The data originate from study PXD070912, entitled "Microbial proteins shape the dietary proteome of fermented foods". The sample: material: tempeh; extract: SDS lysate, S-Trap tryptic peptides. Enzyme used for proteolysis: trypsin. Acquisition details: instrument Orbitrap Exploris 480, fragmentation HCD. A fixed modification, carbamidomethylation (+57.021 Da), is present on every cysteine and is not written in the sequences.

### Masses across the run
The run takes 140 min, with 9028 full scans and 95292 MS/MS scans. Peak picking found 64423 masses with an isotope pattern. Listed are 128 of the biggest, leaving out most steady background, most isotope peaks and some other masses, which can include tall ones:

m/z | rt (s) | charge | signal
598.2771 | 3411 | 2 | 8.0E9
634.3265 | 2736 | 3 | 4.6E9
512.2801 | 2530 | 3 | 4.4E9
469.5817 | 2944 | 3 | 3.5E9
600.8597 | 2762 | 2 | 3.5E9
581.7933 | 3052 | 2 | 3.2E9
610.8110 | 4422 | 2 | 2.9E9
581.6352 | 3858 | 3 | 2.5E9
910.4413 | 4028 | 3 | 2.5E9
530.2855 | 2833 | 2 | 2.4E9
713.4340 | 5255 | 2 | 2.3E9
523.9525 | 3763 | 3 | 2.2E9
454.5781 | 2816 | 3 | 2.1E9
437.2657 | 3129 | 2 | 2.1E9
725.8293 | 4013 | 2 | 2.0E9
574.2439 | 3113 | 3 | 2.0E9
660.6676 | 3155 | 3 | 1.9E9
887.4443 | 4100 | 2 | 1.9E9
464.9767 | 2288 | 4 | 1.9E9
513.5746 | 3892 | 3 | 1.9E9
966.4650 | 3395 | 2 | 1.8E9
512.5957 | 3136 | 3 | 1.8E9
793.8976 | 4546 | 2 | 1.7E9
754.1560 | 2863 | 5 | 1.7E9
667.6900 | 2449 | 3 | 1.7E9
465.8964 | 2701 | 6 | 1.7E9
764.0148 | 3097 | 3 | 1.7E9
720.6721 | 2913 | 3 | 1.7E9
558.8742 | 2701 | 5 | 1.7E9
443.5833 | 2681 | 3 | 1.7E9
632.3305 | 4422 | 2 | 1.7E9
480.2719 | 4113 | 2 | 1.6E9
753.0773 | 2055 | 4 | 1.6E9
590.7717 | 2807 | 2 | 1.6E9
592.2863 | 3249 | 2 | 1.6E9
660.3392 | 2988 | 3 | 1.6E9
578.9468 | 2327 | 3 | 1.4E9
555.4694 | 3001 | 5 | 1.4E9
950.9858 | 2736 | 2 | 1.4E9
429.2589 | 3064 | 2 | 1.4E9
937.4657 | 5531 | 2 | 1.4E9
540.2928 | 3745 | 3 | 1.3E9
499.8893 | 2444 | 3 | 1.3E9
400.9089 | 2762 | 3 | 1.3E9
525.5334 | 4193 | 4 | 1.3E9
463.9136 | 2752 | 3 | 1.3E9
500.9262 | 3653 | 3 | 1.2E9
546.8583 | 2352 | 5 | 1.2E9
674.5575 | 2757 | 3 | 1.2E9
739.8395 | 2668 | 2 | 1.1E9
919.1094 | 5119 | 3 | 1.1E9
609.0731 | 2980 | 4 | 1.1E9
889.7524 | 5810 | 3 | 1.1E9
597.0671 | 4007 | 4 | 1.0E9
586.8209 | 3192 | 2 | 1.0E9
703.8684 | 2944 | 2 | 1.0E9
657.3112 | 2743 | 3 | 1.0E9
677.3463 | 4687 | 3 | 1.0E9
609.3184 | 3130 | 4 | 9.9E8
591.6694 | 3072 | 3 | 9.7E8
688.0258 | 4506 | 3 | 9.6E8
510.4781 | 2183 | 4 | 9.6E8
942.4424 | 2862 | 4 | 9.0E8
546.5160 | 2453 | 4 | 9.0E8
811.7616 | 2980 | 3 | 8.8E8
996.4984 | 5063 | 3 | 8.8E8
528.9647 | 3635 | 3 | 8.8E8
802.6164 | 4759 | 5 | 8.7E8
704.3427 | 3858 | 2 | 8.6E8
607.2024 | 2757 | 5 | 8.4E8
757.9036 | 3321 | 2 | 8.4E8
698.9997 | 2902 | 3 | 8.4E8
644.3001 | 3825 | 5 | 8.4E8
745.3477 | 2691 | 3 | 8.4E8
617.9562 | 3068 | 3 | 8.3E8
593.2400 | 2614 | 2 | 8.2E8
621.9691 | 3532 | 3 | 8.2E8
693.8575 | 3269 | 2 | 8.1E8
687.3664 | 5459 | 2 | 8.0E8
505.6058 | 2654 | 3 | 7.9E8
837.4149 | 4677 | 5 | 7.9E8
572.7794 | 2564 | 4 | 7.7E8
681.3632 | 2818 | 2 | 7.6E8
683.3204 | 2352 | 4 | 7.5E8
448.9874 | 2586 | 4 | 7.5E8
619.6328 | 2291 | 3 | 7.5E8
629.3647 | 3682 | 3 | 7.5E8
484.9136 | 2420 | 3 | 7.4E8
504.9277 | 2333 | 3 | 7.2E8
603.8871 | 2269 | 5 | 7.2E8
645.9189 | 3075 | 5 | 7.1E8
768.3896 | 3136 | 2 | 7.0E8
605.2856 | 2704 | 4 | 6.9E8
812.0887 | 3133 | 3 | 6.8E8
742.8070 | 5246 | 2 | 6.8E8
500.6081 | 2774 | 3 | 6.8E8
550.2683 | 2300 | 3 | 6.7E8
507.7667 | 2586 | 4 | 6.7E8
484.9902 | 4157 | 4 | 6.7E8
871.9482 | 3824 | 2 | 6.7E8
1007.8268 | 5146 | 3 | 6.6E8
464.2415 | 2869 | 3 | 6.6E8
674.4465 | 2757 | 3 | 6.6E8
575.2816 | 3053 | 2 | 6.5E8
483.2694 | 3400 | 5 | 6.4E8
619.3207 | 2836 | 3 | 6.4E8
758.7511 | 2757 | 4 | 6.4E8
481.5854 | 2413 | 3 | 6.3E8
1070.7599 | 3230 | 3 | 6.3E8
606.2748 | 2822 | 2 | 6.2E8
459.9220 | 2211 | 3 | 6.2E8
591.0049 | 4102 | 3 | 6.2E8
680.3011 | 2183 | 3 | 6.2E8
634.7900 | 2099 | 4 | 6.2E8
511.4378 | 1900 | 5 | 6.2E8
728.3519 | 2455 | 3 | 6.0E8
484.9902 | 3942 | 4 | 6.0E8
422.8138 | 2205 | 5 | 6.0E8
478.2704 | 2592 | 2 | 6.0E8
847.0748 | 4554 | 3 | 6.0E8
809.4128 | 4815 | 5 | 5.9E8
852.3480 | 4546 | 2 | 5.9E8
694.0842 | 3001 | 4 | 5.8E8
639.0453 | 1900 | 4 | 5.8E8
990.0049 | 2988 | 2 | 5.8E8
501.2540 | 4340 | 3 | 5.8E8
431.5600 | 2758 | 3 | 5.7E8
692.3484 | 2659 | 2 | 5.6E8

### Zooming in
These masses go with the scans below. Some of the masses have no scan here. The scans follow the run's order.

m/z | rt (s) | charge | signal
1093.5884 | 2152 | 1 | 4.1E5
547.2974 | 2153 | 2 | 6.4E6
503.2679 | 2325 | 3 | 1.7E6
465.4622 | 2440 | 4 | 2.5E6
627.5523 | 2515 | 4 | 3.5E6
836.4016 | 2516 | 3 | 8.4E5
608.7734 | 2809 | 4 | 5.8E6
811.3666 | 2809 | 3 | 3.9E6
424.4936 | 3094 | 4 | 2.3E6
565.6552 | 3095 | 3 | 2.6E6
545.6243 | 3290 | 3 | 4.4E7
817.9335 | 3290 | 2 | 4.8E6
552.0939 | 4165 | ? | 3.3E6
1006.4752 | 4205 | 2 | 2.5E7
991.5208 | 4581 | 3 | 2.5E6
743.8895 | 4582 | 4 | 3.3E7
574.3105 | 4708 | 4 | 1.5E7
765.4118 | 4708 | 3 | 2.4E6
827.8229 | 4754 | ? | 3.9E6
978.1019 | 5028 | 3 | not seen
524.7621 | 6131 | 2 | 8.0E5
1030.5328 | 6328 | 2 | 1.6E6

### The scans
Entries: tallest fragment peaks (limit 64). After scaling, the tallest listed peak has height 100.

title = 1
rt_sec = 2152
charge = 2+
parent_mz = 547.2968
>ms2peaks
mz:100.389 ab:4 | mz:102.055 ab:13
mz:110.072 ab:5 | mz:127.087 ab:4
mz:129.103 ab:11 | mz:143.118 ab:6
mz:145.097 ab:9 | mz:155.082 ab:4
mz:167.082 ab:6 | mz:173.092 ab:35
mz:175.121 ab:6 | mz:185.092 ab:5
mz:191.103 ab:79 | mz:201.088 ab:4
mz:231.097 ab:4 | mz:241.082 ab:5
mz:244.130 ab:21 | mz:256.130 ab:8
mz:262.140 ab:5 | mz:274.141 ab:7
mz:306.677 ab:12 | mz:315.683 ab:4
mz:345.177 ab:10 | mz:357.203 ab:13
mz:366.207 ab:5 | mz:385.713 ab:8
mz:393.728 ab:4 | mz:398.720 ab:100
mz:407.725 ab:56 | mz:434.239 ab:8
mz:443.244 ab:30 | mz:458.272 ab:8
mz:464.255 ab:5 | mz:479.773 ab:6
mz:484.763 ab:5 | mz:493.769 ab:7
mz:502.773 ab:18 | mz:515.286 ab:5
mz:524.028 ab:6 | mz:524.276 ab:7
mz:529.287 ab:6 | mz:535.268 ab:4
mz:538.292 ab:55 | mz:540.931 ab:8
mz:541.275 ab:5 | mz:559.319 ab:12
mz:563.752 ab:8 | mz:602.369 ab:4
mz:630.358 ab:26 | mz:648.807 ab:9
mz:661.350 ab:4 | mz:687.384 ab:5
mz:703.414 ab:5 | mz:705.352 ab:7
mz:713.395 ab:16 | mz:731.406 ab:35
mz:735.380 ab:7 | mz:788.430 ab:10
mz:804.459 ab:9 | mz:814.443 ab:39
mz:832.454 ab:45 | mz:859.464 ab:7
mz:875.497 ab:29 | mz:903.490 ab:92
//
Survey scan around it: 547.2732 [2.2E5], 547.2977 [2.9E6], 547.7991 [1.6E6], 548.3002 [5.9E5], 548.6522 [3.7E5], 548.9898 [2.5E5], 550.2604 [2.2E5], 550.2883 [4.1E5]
Assigned peaks: 173.09 (y2-H2O), 191.10 (y2), 244.13 (y3-H2O), 256.13 (TAT-H2O internal), 262.14 (y3), 274.14 (TAT internal), 306.68 (b6-H2O 2+), 315.68 (b6 2+), 345.18 (y4-H2O), 357.20 (b7-H2O 2+), 366.21 (b7 2+), 407.73 (b8-H2O 2+), 443.24 (b9-H2O 2+), 458.27 (b4), 493.77 (b10-H2O 2+), 502.77 (b10 2+), 535.27 (y6), 538.29 (prec-H2O 2+), 559.32 (b5), 630.36 (b6), 703.41 (a7), 713.40 (b7-H2O), 731.41 (b7), 804.46 (a8), 814.44 (b8-H2O), 832.45 (b8), 875.50 (a9), 903.49 (b9)
Shortlist:
  RTTVTATTATA - near certain

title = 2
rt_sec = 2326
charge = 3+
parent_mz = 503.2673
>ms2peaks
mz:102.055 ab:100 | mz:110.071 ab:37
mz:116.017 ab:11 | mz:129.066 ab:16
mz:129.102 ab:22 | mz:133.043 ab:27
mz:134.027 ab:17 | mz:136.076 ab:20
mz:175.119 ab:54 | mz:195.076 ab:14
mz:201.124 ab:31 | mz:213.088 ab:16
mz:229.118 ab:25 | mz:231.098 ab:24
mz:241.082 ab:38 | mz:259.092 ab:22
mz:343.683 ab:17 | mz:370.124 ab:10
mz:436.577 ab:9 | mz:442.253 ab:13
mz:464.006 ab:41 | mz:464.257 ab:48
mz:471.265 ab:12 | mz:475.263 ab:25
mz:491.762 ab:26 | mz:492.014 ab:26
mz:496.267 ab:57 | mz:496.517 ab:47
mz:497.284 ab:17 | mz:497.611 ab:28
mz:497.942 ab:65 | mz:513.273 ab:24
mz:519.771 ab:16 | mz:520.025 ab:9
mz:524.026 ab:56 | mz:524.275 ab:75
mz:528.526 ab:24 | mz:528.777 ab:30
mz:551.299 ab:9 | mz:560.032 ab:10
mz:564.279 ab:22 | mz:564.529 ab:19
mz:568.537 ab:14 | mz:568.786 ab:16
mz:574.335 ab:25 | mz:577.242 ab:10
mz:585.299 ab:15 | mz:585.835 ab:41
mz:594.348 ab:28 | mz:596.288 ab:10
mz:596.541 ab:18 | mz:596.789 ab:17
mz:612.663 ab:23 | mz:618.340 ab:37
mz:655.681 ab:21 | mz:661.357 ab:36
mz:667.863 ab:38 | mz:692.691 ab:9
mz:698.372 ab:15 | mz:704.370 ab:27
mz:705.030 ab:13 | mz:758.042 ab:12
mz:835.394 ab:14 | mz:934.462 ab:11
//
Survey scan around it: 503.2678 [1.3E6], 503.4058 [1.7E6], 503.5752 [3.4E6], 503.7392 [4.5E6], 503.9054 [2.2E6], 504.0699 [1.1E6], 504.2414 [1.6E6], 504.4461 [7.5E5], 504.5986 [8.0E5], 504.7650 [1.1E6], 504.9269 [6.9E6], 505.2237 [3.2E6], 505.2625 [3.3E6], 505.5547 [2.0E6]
Assigned peaks: 102.06 (imm E), 136.08 (imm Y), 175.12 (y1), 475.26 (y4), 574.34 (y5), 585.30 (b5), 835.39 (b7), 934.46 (b8)
Shortlist:
  AREEVYSVVGKDR - very likely

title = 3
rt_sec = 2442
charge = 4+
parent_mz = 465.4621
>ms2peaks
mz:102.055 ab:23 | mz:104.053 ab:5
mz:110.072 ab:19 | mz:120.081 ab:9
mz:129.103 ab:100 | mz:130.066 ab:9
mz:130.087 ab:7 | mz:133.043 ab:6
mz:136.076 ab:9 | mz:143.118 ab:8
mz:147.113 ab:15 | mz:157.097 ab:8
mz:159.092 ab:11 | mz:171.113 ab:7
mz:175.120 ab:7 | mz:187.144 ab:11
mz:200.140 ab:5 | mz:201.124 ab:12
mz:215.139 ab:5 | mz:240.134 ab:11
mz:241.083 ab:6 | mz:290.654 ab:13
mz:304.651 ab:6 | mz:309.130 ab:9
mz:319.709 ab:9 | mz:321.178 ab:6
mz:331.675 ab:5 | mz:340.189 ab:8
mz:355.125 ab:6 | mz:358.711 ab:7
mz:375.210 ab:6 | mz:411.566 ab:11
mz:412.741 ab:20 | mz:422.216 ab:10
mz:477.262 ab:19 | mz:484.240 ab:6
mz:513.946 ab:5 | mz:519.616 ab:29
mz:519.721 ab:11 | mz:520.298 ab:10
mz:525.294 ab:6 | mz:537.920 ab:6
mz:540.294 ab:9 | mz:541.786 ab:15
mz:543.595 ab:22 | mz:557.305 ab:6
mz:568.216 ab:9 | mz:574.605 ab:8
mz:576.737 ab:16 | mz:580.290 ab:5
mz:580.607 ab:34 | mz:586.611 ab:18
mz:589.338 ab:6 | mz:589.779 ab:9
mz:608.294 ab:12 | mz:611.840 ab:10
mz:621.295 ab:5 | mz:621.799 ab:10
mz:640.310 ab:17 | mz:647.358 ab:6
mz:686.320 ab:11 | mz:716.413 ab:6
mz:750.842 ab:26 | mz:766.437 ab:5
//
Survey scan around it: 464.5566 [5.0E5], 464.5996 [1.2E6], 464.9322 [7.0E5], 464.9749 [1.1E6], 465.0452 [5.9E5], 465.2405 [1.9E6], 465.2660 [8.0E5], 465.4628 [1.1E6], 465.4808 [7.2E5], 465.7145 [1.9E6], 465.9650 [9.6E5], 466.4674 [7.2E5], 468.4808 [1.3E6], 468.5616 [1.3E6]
Assigned peaks: 102.06 (imm E), 110.07 (imm H), 129.10 (y1-H2O), 130.09 (y1-NH3), 133.04 (imm C(cam)), 136.08 (imm Y), 147.11 (y1), 159.09 (imm W), 304.65 (b5 2+), 309.13 (b3), 321.18 (y3), 422.22 (b4), 484.24 (y4), 519.72 (y8 2+), 576.74 (y9 2+), 608.29 (b5), 621.30 (y5)
Shortlist:
  GNHLWVNCEQHYSSK - near certain

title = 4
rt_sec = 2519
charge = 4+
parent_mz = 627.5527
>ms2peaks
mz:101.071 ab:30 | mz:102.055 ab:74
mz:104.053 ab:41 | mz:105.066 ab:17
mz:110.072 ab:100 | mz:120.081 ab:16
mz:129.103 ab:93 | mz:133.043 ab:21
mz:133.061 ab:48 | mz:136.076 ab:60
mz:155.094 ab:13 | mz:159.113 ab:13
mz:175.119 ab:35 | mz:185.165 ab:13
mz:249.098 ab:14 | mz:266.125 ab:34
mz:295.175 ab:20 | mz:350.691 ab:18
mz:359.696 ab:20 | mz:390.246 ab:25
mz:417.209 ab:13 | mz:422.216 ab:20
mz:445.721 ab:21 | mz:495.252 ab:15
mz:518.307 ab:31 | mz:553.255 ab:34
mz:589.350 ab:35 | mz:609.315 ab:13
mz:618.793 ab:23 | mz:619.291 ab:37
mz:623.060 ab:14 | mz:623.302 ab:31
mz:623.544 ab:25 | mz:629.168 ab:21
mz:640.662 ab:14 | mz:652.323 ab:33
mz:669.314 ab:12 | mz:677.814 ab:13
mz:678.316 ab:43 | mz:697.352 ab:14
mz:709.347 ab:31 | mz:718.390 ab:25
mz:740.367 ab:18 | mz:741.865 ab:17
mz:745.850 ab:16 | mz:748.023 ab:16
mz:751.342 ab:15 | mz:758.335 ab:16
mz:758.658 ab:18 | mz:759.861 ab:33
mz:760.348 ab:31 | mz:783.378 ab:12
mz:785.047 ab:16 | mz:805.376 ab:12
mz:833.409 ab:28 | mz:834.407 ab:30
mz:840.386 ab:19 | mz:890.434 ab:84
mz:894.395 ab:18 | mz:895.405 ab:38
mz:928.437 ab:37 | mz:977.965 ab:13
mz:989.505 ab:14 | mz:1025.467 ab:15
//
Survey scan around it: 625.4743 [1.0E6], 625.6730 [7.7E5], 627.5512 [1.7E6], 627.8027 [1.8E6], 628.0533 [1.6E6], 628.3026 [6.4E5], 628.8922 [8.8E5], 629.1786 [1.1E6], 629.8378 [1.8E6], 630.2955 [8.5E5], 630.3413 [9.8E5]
Assigned peaks: 101.07 (imm Q), 102.06 (imm E), 104.05 (imm M), 110.07 (imm H), 136.08 (imm Y), 175.12 (y1), 295.18 (y5 2+), 350.69 (y6-H2O 2+), 359.70 (y6 2+), 390.25 (y3), 417.21 (y7 2+), 445.72 (y8 2+), 495.25 (y9 2+), 518.31 (y4), 589.35 (y5), 623.06 (prec-H2O 4+), 623.30 (prec-NH3 4+), 669.31 (b13-H2O 2+), 678.32 (b13 2+), 718.39 (y6), 751.34 (b14-NH3 2+), 759.86 (b14 2+), 833.41 (y7), 834.41 (y7 M+1), 890.43 (y8), 895.41 (b17 2+), 989.51 (y9)
Shortlist:
  (ac)-HTGVM(ox)VGMGLKDAYVGDEAQSKR - very likely

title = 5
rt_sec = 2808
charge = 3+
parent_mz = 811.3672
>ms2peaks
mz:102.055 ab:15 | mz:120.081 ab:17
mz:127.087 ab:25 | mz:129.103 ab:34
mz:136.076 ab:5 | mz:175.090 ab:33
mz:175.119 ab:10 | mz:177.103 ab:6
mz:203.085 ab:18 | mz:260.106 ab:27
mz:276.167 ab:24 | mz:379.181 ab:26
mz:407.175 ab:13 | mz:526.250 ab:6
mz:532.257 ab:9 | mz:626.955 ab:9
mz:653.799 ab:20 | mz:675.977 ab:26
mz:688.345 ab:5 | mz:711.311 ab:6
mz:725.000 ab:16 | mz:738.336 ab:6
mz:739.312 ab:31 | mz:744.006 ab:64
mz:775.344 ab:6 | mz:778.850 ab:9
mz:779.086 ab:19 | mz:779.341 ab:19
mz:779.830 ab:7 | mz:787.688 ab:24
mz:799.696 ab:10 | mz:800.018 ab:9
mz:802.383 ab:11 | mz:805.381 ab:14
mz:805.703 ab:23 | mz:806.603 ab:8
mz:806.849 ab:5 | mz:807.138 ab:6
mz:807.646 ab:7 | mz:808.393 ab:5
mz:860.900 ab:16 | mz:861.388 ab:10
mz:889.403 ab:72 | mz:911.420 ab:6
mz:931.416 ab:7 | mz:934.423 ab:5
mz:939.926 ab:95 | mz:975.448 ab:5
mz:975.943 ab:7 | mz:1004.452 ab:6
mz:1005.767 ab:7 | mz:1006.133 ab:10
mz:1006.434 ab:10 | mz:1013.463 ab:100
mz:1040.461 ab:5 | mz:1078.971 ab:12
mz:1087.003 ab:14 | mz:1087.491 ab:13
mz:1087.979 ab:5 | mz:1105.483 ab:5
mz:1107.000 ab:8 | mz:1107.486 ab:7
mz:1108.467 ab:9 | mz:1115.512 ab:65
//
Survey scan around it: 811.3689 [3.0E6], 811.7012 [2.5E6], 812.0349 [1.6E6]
Assigned peaks: 102.06 (imm E), 120.08 (imm F), 175.09 (a2), 175.12 (y1), 203.09 (b2), 260.11 (b3), 276.17 (y2), 379.18 (a4), 407.18 (b4), 653.80 (y10 2+), 711.31 (y11 2+), 725.00 (y18 3+), 744.01 (y19 3+), 787.69 (y20 3+), 860.90 (y14 2+), 889.40 (y15 2+), 931.42 (y16-NH3 2+), 939.93 (y16 2+), 1004.45 (y17-H2O 2+), 1013.46 (y17 2+), 1078.97 (b19 2+), 1087.00 (y18 2+), 1107.00 (y19-NH3 2+), 1115.51 (y19 2+)
Shortlist:
  AMGFFTGGNKDQTREEEEETR - near certain

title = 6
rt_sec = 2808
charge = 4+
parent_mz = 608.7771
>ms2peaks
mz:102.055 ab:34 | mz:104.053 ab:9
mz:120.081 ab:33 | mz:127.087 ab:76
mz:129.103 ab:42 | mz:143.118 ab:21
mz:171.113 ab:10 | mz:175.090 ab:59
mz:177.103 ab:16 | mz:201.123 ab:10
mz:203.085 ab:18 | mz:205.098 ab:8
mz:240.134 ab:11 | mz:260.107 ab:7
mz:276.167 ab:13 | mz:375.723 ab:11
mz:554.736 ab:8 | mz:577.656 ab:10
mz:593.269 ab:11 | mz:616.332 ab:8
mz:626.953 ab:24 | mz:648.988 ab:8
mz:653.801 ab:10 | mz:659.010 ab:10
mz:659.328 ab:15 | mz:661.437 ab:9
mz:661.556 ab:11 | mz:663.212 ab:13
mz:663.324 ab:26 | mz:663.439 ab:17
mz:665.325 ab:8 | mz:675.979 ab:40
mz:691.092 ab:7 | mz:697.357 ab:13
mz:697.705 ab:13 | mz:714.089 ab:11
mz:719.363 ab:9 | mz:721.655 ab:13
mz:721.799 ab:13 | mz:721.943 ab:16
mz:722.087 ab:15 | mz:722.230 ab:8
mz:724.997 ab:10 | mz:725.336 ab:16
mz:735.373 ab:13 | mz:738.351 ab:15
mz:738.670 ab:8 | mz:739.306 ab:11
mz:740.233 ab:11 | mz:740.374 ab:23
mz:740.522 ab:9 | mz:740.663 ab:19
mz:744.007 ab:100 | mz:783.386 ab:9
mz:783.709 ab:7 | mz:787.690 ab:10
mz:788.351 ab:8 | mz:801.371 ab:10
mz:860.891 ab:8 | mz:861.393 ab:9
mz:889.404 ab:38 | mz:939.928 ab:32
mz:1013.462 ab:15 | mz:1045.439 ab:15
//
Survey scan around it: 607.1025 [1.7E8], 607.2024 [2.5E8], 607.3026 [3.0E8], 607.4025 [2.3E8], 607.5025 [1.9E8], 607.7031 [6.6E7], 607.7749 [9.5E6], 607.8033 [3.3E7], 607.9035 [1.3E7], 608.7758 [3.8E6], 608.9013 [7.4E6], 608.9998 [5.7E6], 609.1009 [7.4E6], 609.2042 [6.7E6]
Same neutral mass as scan 5, at another charge and at about the same time. Recurring here: scan 5's y10 2+, y14 2+, y15 2+, y16 2+, y17 2+, y18 3+, y19 3+ and y20 3+.
Assigned peaks: 102.06 (imm E), 104.05 (imm M), 120.08 (imm F), 175.09 (a2), 203.09 (b2), 260.11 (b3), 276.17 (y2), 593.27 (y15 3+), 626.95 (y16 3+), 653.80 (y10 2+), 675.98 (y17 3+), 725.00 (y18 3+), 725.34 (y18 3+ M+1), 744.01 (y19 3+), 787.69 (y20 3+), 860.89 (y14 2+), 861.39 (y14 2+ M+1), 889.40 (y15 2+), 939.93 (y16 2+), 1013.46 (y17 2+)
Shortlist:
  AMGFFTGGNKDQTREEEEETR - very likely

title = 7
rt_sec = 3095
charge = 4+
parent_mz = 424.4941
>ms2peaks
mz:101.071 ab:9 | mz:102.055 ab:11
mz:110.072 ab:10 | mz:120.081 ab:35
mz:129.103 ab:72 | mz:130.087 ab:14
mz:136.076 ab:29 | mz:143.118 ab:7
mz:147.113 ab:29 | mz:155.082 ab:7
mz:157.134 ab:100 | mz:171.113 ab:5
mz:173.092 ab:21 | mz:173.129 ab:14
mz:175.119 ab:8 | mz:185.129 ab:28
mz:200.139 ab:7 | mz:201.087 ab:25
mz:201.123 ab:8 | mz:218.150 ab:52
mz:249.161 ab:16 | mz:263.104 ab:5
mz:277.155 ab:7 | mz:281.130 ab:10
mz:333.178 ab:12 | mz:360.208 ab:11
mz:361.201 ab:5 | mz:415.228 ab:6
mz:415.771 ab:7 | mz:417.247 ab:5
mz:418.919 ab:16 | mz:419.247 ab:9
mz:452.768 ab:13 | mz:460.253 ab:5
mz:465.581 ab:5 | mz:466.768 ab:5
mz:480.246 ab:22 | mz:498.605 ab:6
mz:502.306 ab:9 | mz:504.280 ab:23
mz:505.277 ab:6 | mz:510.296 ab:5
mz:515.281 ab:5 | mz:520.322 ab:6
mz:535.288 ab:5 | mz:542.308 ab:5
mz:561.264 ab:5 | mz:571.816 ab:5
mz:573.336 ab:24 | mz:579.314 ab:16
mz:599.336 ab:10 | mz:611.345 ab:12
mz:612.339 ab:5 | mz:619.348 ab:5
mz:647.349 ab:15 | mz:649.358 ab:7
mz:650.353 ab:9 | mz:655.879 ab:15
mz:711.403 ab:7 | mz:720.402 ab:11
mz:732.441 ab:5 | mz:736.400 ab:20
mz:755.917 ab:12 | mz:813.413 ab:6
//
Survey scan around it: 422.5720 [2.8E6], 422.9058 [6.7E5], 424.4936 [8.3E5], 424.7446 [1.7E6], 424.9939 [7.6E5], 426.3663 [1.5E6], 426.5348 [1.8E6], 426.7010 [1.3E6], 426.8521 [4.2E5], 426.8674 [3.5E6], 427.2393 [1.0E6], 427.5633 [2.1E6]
Assigned peaks: 101.07 (imm Q), 102.06 (imm E), 120.08 (imm F), 129.10 (y1-H2O), 130.09 (y1-NH3), 136.08 (imm Y), 143.12 (AV-CO internal), 147.11 (y1), 157.13 (a2), 171.11 (AV internal), 173.09 (AE-CO internal), 185.13 (b2), 200.14 (y2-H2O), 201.09 (AE internal), 201.12 (y2-NH3), 218.15 (y2), 263.10 (FD internal), 333.18 (y3), 480.25 (y4), 504.28 (y13 3+), 535.29 (y9 2+), 579.31 (y5), 599.34 (y10 2+), 650.35 (y6), 655.88 (y11 2+), 720.40 (y12 2+), 755.92 (y13 2+), 813.41 (y7)
Shortlist:
  AIAEIKKQYAVFDAK - near certain

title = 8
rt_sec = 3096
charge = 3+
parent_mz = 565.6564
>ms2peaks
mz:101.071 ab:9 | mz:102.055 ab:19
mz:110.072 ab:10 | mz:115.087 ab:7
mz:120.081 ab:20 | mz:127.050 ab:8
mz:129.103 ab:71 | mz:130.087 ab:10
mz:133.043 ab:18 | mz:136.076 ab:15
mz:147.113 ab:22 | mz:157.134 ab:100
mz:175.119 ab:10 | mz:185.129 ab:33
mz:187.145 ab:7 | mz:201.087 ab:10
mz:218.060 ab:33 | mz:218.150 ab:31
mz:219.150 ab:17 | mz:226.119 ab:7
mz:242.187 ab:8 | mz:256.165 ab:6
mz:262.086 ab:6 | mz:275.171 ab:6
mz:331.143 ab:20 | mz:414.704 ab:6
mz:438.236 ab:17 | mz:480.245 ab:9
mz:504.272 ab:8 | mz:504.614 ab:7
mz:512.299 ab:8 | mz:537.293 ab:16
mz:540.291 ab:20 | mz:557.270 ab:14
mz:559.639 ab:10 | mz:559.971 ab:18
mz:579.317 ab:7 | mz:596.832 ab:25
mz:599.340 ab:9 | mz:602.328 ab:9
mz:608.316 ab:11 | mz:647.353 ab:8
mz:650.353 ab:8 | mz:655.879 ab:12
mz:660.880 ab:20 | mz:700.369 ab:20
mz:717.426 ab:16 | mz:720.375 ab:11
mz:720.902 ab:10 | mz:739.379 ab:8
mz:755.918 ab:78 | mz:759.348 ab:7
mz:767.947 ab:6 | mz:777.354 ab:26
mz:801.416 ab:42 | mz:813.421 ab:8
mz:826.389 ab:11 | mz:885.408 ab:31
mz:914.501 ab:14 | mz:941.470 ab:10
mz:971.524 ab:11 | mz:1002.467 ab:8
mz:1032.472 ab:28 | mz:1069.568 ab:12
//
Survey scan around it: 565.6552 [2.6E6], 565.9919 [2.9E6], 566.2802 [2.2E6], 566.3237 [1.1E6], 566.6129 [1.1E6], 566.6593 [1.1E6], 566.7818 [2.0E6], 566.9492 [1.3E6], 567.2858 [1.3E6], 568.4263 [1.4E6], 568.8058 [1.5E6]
The same neutral mass as scan 7, at another charge and at about the same time. Shared peaks include scan 7's y2, y4, y5, y6, y7, y10 2+, y11 2+ and y13 2+.
Assigned peaks: 101.07 (imm Q), 102.06 (imm E), 120.08 (imm F), 129.10 (y1-H2O), 130.09 (y1-NH3), 136.08 (imm Y), 147.11 (y1), 157.13 (a2), 185.13 (b2), 218.15 (y2), 256.17 (b3), 480.25 (y4), 579.32 (y5), 599.34 (y10 2+), 650.35 (y6), 655.88 (y11 2+), 755.92 (y13 2+), 813.42 (y7), 941.47 (y8), 1069.57 (y9)
Shortlist:
  AIAEIKKQYAVFDAK - near certain
Apparently also in the isolation window: CGLTYVYQK, charge 2, m/z 566.28; its peaks: 218.06 (b2), 275.17 (y2), 331.14 (b3), 438.24 (y3), 700.37 (y5), 801.42 (y6), 914.50 (y7), 971.52 (y8)

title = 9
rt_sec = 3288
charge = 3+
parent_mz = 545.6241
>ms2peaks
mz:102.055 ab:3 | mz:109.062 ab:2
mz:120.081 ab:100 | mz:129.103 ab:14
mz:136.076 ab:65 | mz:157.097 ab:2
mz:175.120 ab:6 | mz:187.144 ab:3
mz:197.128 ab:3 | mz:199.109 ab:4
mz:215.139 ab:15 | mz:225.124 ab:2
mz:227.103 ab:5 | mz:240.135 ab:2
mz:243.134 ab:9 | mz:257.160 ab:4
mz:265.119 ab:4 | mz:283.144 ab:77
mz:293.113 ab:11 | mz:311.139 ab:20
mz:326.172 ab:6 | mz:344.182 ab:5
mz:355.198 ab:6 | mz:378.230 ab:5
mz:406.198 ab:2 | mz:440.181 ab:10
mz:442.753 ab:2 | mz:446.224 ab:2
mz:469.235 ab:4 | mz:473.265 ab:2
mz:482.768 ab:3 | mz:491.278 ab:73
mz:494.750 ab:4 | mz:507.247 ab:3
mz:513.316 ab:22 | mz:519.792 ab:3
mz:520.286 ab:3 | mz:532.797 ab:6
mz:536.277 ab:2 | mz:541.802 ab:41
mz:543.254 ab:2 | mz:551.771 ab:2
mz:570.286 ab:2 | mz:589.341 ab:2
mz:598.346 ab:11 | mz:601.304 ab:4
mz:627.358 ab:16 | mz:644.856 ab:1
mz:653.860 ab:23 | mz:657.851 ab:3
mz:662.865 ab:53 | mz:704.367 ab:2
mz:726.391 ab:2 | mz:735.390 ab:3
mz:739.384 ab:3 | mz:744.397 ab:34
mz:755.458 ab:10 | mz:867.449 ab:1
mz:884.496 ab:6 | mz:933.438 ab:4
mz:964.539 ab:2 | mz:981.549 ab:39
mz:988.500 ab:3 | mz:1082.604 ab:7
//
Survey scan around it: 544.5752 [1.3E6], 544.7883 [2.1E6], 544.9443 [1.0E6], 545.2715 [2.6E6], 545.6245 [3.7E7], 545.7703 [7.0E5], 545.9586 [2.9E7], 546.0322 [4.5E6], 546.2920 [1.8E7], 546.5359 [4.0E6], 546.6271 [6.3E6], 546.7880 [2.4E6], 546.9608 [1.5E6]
Assigned peaks: 102.06 (imm E), 120.08 (imm F), 136.08 (imm Y), 175.12 (y1), 187.14 (IT-CO internal), 197.13 (IT-H2O internal), 199.11 (TP internal), 215.14 (IT internal), 225.12 (EI-H2O internal), 227.10 (PE internal), 243.13 (EI internal), 257.16 (y4 2+), 265.12 (YE-CO internal), 283.14 (a2), 293.11 (YE internal), 311.14 (b2), 326.17 (EIT-H2O internal), 344.18 (EIT internal), 355.20 (PEK internal), 378.23 (y6 2+), 406.20 (YEI internal), 440.18 (b3), 442.75 (y7 2+), 482.77 (y8-NH3 2+), 491.28 (y8 2+), 507.25 (YEIT internal), 513.32 (y4), 532.80 (y9-H2O 2+), 541.80 (y9 2+), 589.34 (y10-H2O 2+), 598.35 (y10 2+), 601.30 (b10-H2O 2+), 627.36 (y5), 653.86 (y11-H2O 2+), 662.87 (y11 2+), 735.39 (y12-H2O 2+), 744.40 (y12 2+), 755.46 (y6), 884.50 (y7), 981.55 (y8), 1082.60 (y9)
Shortlist:
  FYEITPEKNPQLR - near certain

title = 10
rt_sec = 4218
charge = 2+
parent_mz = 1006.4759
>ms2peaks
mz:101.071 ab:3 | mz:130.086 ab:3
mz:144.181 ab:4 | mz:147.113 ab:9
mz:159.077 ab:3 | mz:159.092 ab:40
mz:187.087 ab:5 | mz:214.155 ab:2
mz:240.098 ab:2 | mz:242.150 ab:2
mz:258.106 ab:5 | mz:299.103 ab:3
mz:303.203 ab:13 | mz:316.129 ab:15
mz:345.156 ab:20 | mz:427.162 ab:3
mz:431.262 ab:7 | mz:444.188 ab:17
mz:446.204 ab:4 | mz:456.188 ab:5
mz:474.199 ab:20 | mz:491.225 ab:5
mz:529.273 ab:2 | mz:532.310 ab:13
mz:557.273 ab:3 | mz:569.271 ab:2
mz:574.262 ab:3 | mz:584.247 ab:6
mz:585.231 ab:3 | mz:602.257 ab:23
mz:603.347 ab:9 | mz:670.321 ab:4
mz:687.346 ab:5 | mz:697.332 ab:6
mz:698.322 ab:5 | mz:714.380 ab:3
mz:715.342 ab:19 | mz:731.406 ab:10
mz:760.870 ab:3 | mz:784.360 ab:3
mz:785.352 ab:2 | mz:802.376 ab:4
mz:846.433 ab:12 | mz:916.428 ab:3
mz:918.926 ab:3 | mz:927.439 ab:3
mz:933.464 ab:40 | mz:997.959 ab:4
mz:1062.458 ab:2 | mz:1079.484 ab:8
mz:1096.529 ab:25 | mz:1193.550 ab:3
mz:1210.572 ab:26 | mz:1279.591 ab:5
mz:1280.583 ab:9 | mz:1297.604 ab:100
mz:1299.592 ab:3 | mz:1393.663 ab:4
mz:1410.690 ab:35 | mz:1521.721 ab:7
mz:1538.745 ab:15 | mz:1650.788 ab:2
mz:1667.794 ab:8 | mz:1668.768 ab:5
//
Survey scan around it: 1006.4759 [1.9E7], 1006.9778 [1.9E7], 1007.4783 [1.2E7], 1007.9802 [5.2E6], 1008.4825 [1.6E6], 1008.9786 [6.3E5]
Assigned peaks: 101.07 (imm Q), 130.09 (y1-NH3), 147.11 (y1), 159.08 (b2), 159.09 (imm W), 214.16 (QI-CO internal), 242.15 (QI internal), 303.20 (y3), 316.13 (WE internal), 345.16 (b3), 431.26 (y4), 444.19 (WEQ internal), 446.20 (a4), 456.19 (b4-H2O), 474.20 (b4), 532.31 (y5), 557.27 (WEQI internal), 574.26 (a5), 584.25 (b5-H2O), 585.23 (b5-NH3), 602.26 (b5), 603.35 (y6), 687.35 (a6), 697.33 (b6-H2O), 698.32 (b6-NH3), 714.38 (y7-NH3), 715.34 (b6), 731.41 (y7), 760.87 (y14-H2O 2+), 784.36 (b7-H2O), 785.35 (b7-NH3), 802.38 (b7), 846.43 (y8), 918.93 (y16-NH3 2+), 927.44 (y16 2+), 933.46 (y9), 997.96 (prec-NH3 2+), 1062.46 (b9-NH3), 1079.48 (b9), 1096.53 (y10), 1193.55 (y11-NH3), 1210.57 (y11), 1279.59 (y12-H2O), 1280.58 (y12-NH3), 1297.60 (y12), 1393.66 (y13-NH3), 1410.69 (y13), 1521.72 (y14-NH3), 1538.75 (y14), 1667.79 (y15)
Shortlist:
  SAWEQISNYSDQATQGVK - near certain

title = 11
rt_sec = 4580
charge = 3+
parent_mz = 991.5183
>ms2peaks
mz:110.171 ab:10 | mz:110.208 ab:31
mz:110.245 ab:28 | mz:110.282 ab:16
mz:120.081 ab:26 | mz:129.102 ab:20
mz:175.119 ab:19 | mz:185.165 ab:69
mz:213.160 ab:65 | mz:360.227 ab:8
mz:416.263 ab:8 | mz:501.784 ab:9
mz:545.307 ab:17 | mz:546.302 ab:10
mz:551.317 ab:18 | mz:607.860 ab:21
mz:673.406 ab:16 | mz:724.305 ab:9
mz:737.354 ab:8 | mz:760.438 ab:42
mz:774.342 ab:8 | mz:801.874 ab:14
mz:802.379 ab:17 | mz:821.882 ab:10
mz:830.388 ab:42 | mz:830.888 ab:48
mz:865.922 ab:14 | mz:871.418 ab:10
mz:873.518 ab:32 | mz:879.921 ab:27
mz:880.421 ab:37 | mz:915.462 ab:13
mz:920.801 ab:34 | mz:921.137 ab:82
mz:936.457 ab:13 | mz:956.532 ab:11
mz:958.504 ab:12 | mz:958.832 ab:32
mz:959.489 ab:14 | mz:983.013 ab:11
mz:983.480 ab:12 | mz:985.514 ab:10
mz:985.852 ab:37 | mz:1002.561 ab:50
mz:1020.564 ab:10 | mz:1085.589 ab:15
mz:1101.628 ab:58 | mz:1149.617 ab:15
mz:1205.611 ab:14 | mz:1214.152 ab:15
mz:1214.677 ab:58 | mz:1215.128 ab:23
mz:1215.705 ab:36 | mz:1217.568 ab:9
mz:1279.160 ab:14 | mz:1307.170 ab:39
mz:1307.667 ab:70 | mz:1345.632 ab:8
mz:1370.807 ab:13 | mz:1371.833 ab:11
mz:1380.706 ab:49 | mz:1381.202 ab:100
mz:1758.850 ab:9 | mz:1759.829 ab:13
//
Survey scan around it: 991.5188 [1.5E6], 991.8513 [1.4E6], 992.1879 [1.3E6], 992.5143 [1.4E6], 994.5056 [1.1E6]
Assigned peaks: 120.08 (imm F), 175.12 (y1), 185.17 (a2), 213.16 (b2), 360.23 (b3), 416.26 (y3), 501.78 (y8 2+), 545.31 (y4), 546.30 (b5), 551.32 (y9 2+), 607.86 (y10 2+), 673.41 (y5), 737.35 (b12 2+), 760.44 (y6), 801.87 (b13 2+), 802.38 (b13 2+ M+1), 821.88 (b14-NH3 2+), 830.39 (b14 2+), 830.89 (b14 2+ M+1), 871.42 (b15-NH3 2+), 873.52 (y7), 879.92 (b15 2+), 880.42 (b15 2+ M+1), 920.80 (y23 3+), 921.14 (y23 3+ M+1), 936.46 (b16 2+), 956.53 (y16 2+), 985.51 (prec-H2O 3+), 985.85 (prec-NH3 3+), 1002.56 (y8), 1020.56 (y17 2+), 1101.63 (y9), 1149.62 (y19 2+), 1205.61 (b21-H2O 2+), 1217.57 (b10), 1279.16 (b22 2+), 1307.17 (y22 2+), 1307.67 (y22 2+ M+1), 1345.63 (b11), 1370.81 (y12), 1380.71 (y23 2+), 1381.20 (y23 2+ M+1), 1758.85 (b15)
Shortlist:
  VLFGEEEEQRQQEGVIVELSKEQIR - near certain

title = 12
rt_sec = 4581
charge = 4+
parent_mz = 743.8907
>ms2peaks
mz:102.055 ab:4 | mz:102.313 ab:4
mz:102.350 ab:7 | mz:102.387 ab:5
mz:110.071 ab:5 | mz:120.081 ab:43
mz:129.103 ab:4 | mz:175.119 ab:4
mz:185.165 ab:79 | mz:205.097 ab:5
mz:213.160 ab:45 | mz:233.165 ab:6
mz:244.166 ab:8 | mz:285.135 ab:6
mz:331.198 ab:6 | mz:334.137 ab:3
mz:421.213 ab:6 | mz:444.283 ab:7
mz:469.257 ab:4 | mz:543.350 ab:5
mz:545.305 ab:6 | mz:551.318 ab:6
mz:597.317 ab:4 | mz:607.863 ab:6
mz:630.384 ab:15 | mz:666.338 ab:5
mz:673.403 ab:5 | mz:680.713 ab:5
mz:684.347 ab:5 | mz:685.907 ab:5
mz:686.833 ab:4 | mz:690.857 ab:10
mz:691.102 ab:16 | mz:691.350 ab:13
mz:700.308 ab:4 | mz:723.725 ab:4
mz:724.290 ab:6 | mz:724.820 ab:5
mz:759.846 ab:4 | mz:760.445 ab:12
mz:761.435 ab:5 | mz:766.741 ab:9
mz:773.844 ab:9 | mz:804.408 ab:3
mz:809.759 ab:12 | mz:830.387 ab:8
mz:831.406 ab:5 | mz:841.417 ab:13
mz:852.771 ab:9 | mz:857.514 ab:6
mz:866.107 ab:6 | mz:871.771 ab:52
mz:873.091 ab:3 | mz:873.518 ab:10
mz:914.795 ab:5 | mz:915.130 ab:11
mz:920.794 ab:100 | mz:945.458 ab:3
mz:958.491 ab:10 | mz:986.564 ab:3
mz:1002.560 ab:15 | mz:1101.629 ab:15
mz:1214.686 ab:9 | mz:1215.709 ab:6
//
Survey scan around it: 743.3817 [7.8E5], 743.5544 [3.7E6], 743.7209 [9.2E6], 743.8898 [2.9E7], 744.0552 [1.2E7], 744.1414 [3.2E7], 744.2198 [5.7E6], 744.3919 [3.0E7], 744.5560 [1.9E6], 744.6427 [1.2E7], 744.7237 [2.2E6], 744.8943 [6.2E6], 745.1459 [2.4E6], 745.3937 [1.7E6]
The same neutral mass as scan 11, in a different charge state and at about the same time. Recurring here: that scan's y4, y5, y7, y8, y9, y9 2+, y10 2+ and y23 3+.
Assigned peaks: 102.06 (imm E), 120.08 (imm F), 175.12 (y1), 185.17 (a2), 205.10 (FG internal), 213.16 (b2), 334.14 (FGE internal), 545.31 (y4), 551.32 (y9 2+), 607.86 (y10 2+), 673.40 (y5), 680.71 (y17 3+), 685.91 (y12 2+), 690.86 (y23 4+), 691.10 (y23 4+ M+1), 691.35 (y23 4+ M+2), 723.73 (y18 3+), 766.74 (y19 3+), 809.76 (y20 3+), 830.39 (b14 2+), 852.77 (y21 3+), 871.77 (y22 3+), 873.52 (y7), 920.79 (y23 3+), 958.49 (y24 3+), 1002.56 (y8), 1101.63 (y9)
Shortlist:
  VLFGEEEEQRQQEGVIVELSKEQIR - near certain

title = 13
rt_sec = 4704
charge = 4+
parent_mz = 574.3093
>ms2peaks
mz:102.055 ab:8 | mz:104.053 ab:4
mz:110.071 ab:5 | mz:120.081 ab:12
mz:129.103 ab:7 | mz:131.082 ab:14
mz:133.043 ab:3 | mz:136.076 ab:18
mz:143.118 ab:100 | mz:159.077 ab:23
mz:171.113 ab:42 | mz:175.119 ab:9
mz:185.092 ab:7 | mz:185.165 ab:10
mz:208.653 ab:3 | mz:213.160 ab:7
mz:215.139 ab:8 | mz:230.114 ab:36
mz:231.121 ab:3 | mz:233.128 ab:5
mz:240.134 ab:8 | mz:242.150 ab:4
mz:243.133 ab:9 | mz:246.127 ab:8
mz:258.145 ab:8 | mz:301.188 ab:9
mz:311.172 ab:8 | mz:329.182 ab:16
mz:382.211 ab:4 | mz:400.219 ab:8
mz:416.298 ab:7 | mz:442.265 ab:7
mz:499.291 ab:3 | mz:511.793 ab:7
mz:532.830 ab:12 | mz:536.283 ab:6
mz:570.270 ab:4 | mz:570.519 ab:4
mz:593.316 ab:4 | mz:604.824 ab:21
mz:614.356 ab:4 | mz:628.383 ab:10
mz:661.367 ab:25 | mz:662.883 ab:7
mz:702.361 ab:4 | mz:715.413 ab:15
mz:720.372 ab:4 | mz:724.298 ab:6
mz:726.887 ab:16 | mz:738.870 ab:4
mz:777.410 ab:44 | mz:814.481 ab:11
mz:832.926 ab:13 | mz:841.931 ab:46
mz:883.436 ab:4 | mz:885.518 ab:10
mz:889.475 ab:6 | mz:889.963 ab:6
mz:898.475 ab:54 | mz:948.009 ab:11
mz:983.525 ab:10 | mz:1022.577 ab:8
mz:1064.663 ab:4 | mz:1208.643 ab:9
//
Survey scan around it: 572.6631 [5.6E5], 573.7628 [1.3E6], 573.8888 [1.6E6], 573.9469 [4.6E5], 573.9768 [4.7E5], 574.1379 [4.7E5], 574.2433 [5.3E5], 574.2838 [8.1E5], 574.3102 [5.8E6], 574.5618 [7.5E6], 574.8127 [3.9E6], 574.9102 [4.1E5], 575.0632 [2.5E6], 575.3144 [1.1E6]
Assigned peaks: 102.06 (imm E), 104.05 (imm M), 110.07 (imm H), 131.08 (SA-CO internal), 143.12 (a2), 159.08 (SA internal), 171.11 (b2), 175.12 (y1), 185.09 (SP internal), 185.17 (VL-CO internal), 208.65 (y3 2+), 213.16 (VL internal), 215.14 (LE-CO internal), 230.11 (SAA internal), 240.13 (b3-H2O), 242.15 (AAV internal), 243.13 (LE internal), 258.15 (b3), 301.19 (a4), 311.17 (b4-H2O), 329.18 (b4), 382.21 (b5-H2O), 400.22 (b5), 416.30 (y3), 499.29 (b6), 511.79 (y9 2+), 604.82 (y11 2+), 628.38 (y5), 661.37 (y12 2+), 715.41 (y6), 726.89 (y13 2+), 777.41 (y14 2+), 814.48 (y7), 832.93 (y15-H2O 2+), 841.93 (y15 2+), 885.52 (y8), 889.48 (y16-H2O 2+), 889.96 (y16-NH3 2+), 898.48 (y16 2+), 948.01 (y17 2+), 983.53 (y18 2+), 1022.58 (y9), 1208.64 (y11)
Shortlist:
  AVSAAVLETMIGEHAVSPDLKR - very likely
  AVSAAVLETMIGEHAVSPDIKR - long shot
The I/L forms fit the peaks equally well.

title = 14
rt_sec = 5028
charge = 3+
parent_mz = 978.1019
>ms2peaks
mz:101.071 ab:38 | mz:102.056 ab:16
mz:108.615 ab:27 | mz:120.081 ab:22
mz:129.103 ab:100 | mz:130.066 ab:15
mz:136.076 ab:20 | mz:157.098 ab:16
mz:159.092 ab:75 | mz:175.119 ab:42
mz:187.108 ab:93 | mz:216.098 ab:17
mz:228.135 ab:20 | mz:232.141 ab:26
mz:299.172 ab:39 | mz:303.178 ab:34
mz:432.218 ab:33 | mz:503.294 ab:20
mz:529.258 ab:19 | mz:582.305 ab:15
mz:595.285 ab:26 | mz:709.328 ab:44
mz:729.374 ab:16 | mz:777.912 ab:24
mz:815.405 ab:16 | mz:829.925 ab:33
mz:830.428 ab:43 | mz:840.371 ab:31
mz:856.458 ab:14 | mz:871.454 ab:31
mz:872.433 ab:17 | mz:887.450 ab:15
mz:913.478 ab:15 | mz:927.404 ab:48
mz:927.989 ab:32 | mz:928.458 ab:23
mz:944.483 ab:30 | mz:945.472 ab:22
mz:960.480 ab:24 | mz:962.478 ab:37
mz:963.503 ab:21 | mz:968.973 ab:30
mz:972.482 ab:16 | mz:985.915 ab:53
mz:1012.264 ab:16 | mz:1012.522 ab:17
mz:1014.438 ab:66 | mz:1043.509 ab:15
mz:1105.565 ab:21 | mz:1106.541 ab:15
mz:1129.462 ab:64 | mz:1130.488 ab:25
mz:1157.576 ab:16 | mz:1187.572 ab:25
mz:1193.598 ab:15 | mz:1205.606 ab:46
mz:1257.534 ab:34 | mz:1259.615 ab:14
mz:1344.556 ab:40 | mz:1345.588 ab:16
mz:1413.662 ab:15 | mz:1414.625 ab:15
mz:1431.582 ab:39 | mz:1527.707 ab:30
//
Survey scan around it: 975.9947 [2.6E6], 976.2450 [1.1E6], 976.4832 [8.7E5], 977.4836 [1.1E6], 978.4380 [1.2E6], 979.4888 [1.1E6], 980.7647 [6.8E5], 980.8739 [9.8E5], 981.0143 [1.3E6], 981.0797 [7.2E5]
Assigned peaks: 101.07 (imm Q), 102.06 (imm E), 120.08 (imm F), 129.10 (a2), 136.08 (imm Y), 157.10 (b2), 159.09 (imm W), 175.12 (y1), 216.10 (TN internal), 232.14 (y2), 303.18 (y3), 432.22 (y4), 582.31 (b6-H2O), 595.29 (y5), 709.33 (y6), 729.37 (b7-H2O), 830.43 (b8-H2O), 840.37 (y7), 927.40 (y8), 962.48 (b9), 985.92 (y18 2+), 1014.44 (y9), 1129.46 (y10), 1257.53 (y11), 1259.62 (b12), 1344.56 (y12), 1431.58 (y13)
Shortlist:
  GVVGTWFTNPAENQSSQDSSMNYEAGR - near certain

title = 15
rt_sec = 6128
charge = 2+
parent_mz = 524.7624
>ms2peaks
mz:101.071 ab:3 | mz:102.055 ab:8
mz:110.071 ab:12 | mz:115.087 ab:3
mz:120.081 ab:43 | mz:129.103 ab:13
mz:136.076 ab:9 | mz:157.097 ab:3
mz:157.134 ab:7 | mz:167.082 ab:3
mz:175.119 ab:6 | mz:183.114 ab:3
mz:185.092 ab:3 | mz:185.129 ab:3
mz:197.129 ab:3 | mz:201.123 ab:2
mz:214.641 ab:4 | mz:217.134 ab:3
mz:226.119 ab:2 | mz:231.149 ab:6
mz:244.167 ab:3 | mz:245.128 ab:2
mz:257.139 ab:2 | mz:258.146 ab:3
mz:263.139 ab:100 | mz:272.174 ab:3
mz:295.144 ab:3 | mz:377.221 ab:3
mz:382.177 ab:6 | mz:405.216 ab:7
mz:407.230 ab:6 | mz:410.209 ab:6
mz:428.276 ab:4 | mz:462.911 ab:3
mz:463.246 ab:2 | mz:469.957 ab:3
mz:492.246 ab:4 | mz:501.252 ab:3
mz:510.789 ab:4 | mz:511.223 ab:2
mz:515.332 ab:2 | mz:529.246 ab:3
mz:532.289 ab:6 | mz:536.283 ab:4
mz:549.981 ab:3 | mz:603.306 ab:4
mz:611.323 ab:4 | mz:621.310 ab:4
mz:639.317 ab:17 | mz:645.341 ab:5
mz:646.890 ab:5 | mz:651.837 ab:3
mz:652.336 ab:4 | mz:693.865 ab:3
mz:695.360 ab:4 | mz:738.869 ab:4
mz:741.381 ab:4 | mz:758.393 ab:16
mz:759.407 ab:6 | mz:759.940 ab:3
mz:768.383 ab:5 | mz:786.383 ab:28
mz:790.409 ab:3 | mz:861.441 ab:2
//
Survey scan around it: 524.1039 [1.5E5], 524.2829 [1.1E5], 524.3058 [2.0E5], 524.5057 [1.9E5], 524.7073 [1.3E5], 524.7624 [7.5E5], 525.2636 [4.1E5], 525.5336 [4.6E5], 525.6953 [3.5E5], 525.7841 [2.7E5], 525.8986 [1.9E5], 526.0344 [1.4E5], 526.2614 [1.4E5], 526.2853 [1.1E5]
Assigned peaks: -
Shortlist: none found

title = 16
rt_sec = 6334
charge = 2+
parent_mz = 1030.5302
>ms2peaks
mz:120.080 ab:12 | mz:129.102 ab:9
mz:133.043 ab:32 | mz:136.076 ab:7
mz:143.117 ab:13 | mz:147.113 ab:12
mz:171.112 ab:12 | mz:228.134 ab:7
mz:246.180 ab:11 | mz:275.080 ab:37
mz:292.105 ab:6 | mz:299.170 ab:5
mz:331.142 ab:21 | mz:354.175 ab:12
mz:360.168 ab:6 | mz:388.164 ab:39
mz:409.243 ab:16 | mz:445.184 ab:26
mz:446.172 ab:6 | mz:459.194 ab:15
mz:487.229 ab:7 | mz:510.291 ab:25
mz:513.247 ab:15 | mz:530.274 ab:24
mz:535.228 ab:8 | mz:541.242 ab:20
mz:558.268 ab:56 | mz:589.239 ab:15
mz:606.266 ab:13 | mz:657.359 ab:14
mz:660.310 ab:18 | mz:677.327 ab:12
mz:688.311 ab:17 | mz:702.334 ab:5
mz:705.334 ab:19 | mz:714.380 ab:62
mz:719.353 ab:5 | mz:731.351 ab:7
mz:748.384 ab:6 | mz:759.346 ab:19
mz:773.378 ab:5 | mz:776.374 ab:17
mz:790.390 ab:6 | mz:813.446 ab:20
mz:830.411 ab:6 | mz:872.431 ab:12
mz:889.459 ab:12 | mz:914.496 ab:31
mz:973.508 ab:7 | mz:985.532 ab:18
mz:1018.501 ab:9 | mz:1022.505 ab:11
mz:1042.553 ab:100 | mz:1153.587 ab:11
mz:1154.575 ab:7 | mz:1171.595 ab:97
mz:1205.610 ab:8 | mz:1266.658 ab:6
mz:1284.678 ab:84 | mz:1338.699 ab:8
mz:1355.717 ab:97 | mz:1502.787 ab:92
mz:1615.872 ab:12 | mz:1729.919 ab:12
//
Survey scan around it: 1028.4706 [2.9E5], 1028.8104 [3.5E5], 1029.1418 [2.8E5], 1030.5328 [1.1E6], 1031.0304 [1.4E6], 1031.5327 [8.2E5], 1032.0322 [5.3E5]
Assigned peaks: 120.08 (imm F), 129.10 (y1-H2O), 133.04 (imm C(cam)), 136.08 (imm Y), 143.12 (a2), 147.11 (y1), 171.11 (b2), 228.13 (NL internal), 246.18 (y2), 275.08 (CN internal), 331.14 (b3), 388.16 (CNL internal), 409.24 (y3), 445.18 (b4), 487.23 (VCNL internal), 510.29 (y4), 530.27 (a5), 535.23 (CNLF internal), 541.24 (b5-NH3), 558.27 (b5), 657.36 (y5), 688.31 (b6-NH3), 705.33 (b6), 714.38 (y6), 748.38 (a7), 759.35 (b7-NH3), 776.37 (b7), 813.45 (y7), 872.43 (b8-NH3), 889.46 (b8), 914.50 (y8), 985.53 (y9), 1018.50 (b9), 1042.55 (y10), 1153.59 (y11-H2O), 1154.58 (y11-NH3), 1171.60 (y11), 1266.66 (y12-H2O), 1284.68 (y12), 1338.70 (y13-NH3), 1355.72 (y13), 1502.79 (y14), 1615.87 (y15), 1729.92 (y16)
Shortlist:
  AVCNLFALEGATVGFTYVK - near certain

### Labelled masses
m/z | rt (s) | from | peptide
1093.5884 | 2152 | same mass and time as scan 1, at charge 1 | RTTVTATTATA
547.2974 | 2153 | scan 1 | RTTVTATTATA
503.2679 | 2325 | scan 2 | AREEVYSVVGKDR
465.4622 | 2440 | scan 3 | GNHLWVNCEQHYSSK
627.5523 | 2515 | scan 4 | (ac)-HTGVM(ox)VGMGLKDAYVGDEAQSKR
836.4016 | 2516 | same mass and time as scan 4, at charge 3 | (ac)-HTGVM(ox)VGMGLKDAYVGDEAQSKR
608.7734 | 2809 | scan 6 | AMGFFTGGNKDQTREEEEETR
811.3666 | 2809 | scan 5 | AMGFFTGGNKDQTREEEEETR
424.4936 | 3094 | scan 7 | AIAEIKKQYAVFDAK
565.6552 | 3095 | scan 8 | AIAEIKKQYAVFDAK
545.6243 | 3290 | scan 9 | FYEITPEKNPQLR
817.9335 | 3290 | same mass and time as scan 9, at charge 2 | FYEITPEKNPQLR
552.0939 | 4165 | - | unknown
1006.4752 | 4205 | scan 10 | SAWEQISNYSDQATQGVK
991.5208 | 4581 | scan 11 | VLFGEEEEQRQQEGVIVELSKEQIR
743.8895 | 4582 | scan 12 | VLFGEEEEQRQQEGVIVELSKEQIR
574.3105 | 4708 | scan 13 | AVSAAVLETMIGEHAVSPDLKR
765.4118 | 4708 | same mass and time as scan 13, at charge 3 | AVSAAVLETMIGEHAVSPDLKR
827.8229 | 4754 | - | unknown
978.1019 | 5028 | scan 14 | GVVGTWFTNPAENQSSQDSSMNYEAGR
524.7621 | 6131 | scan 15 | unknown
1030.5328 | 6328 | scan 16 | AVCNLFALEGATVGFTYVK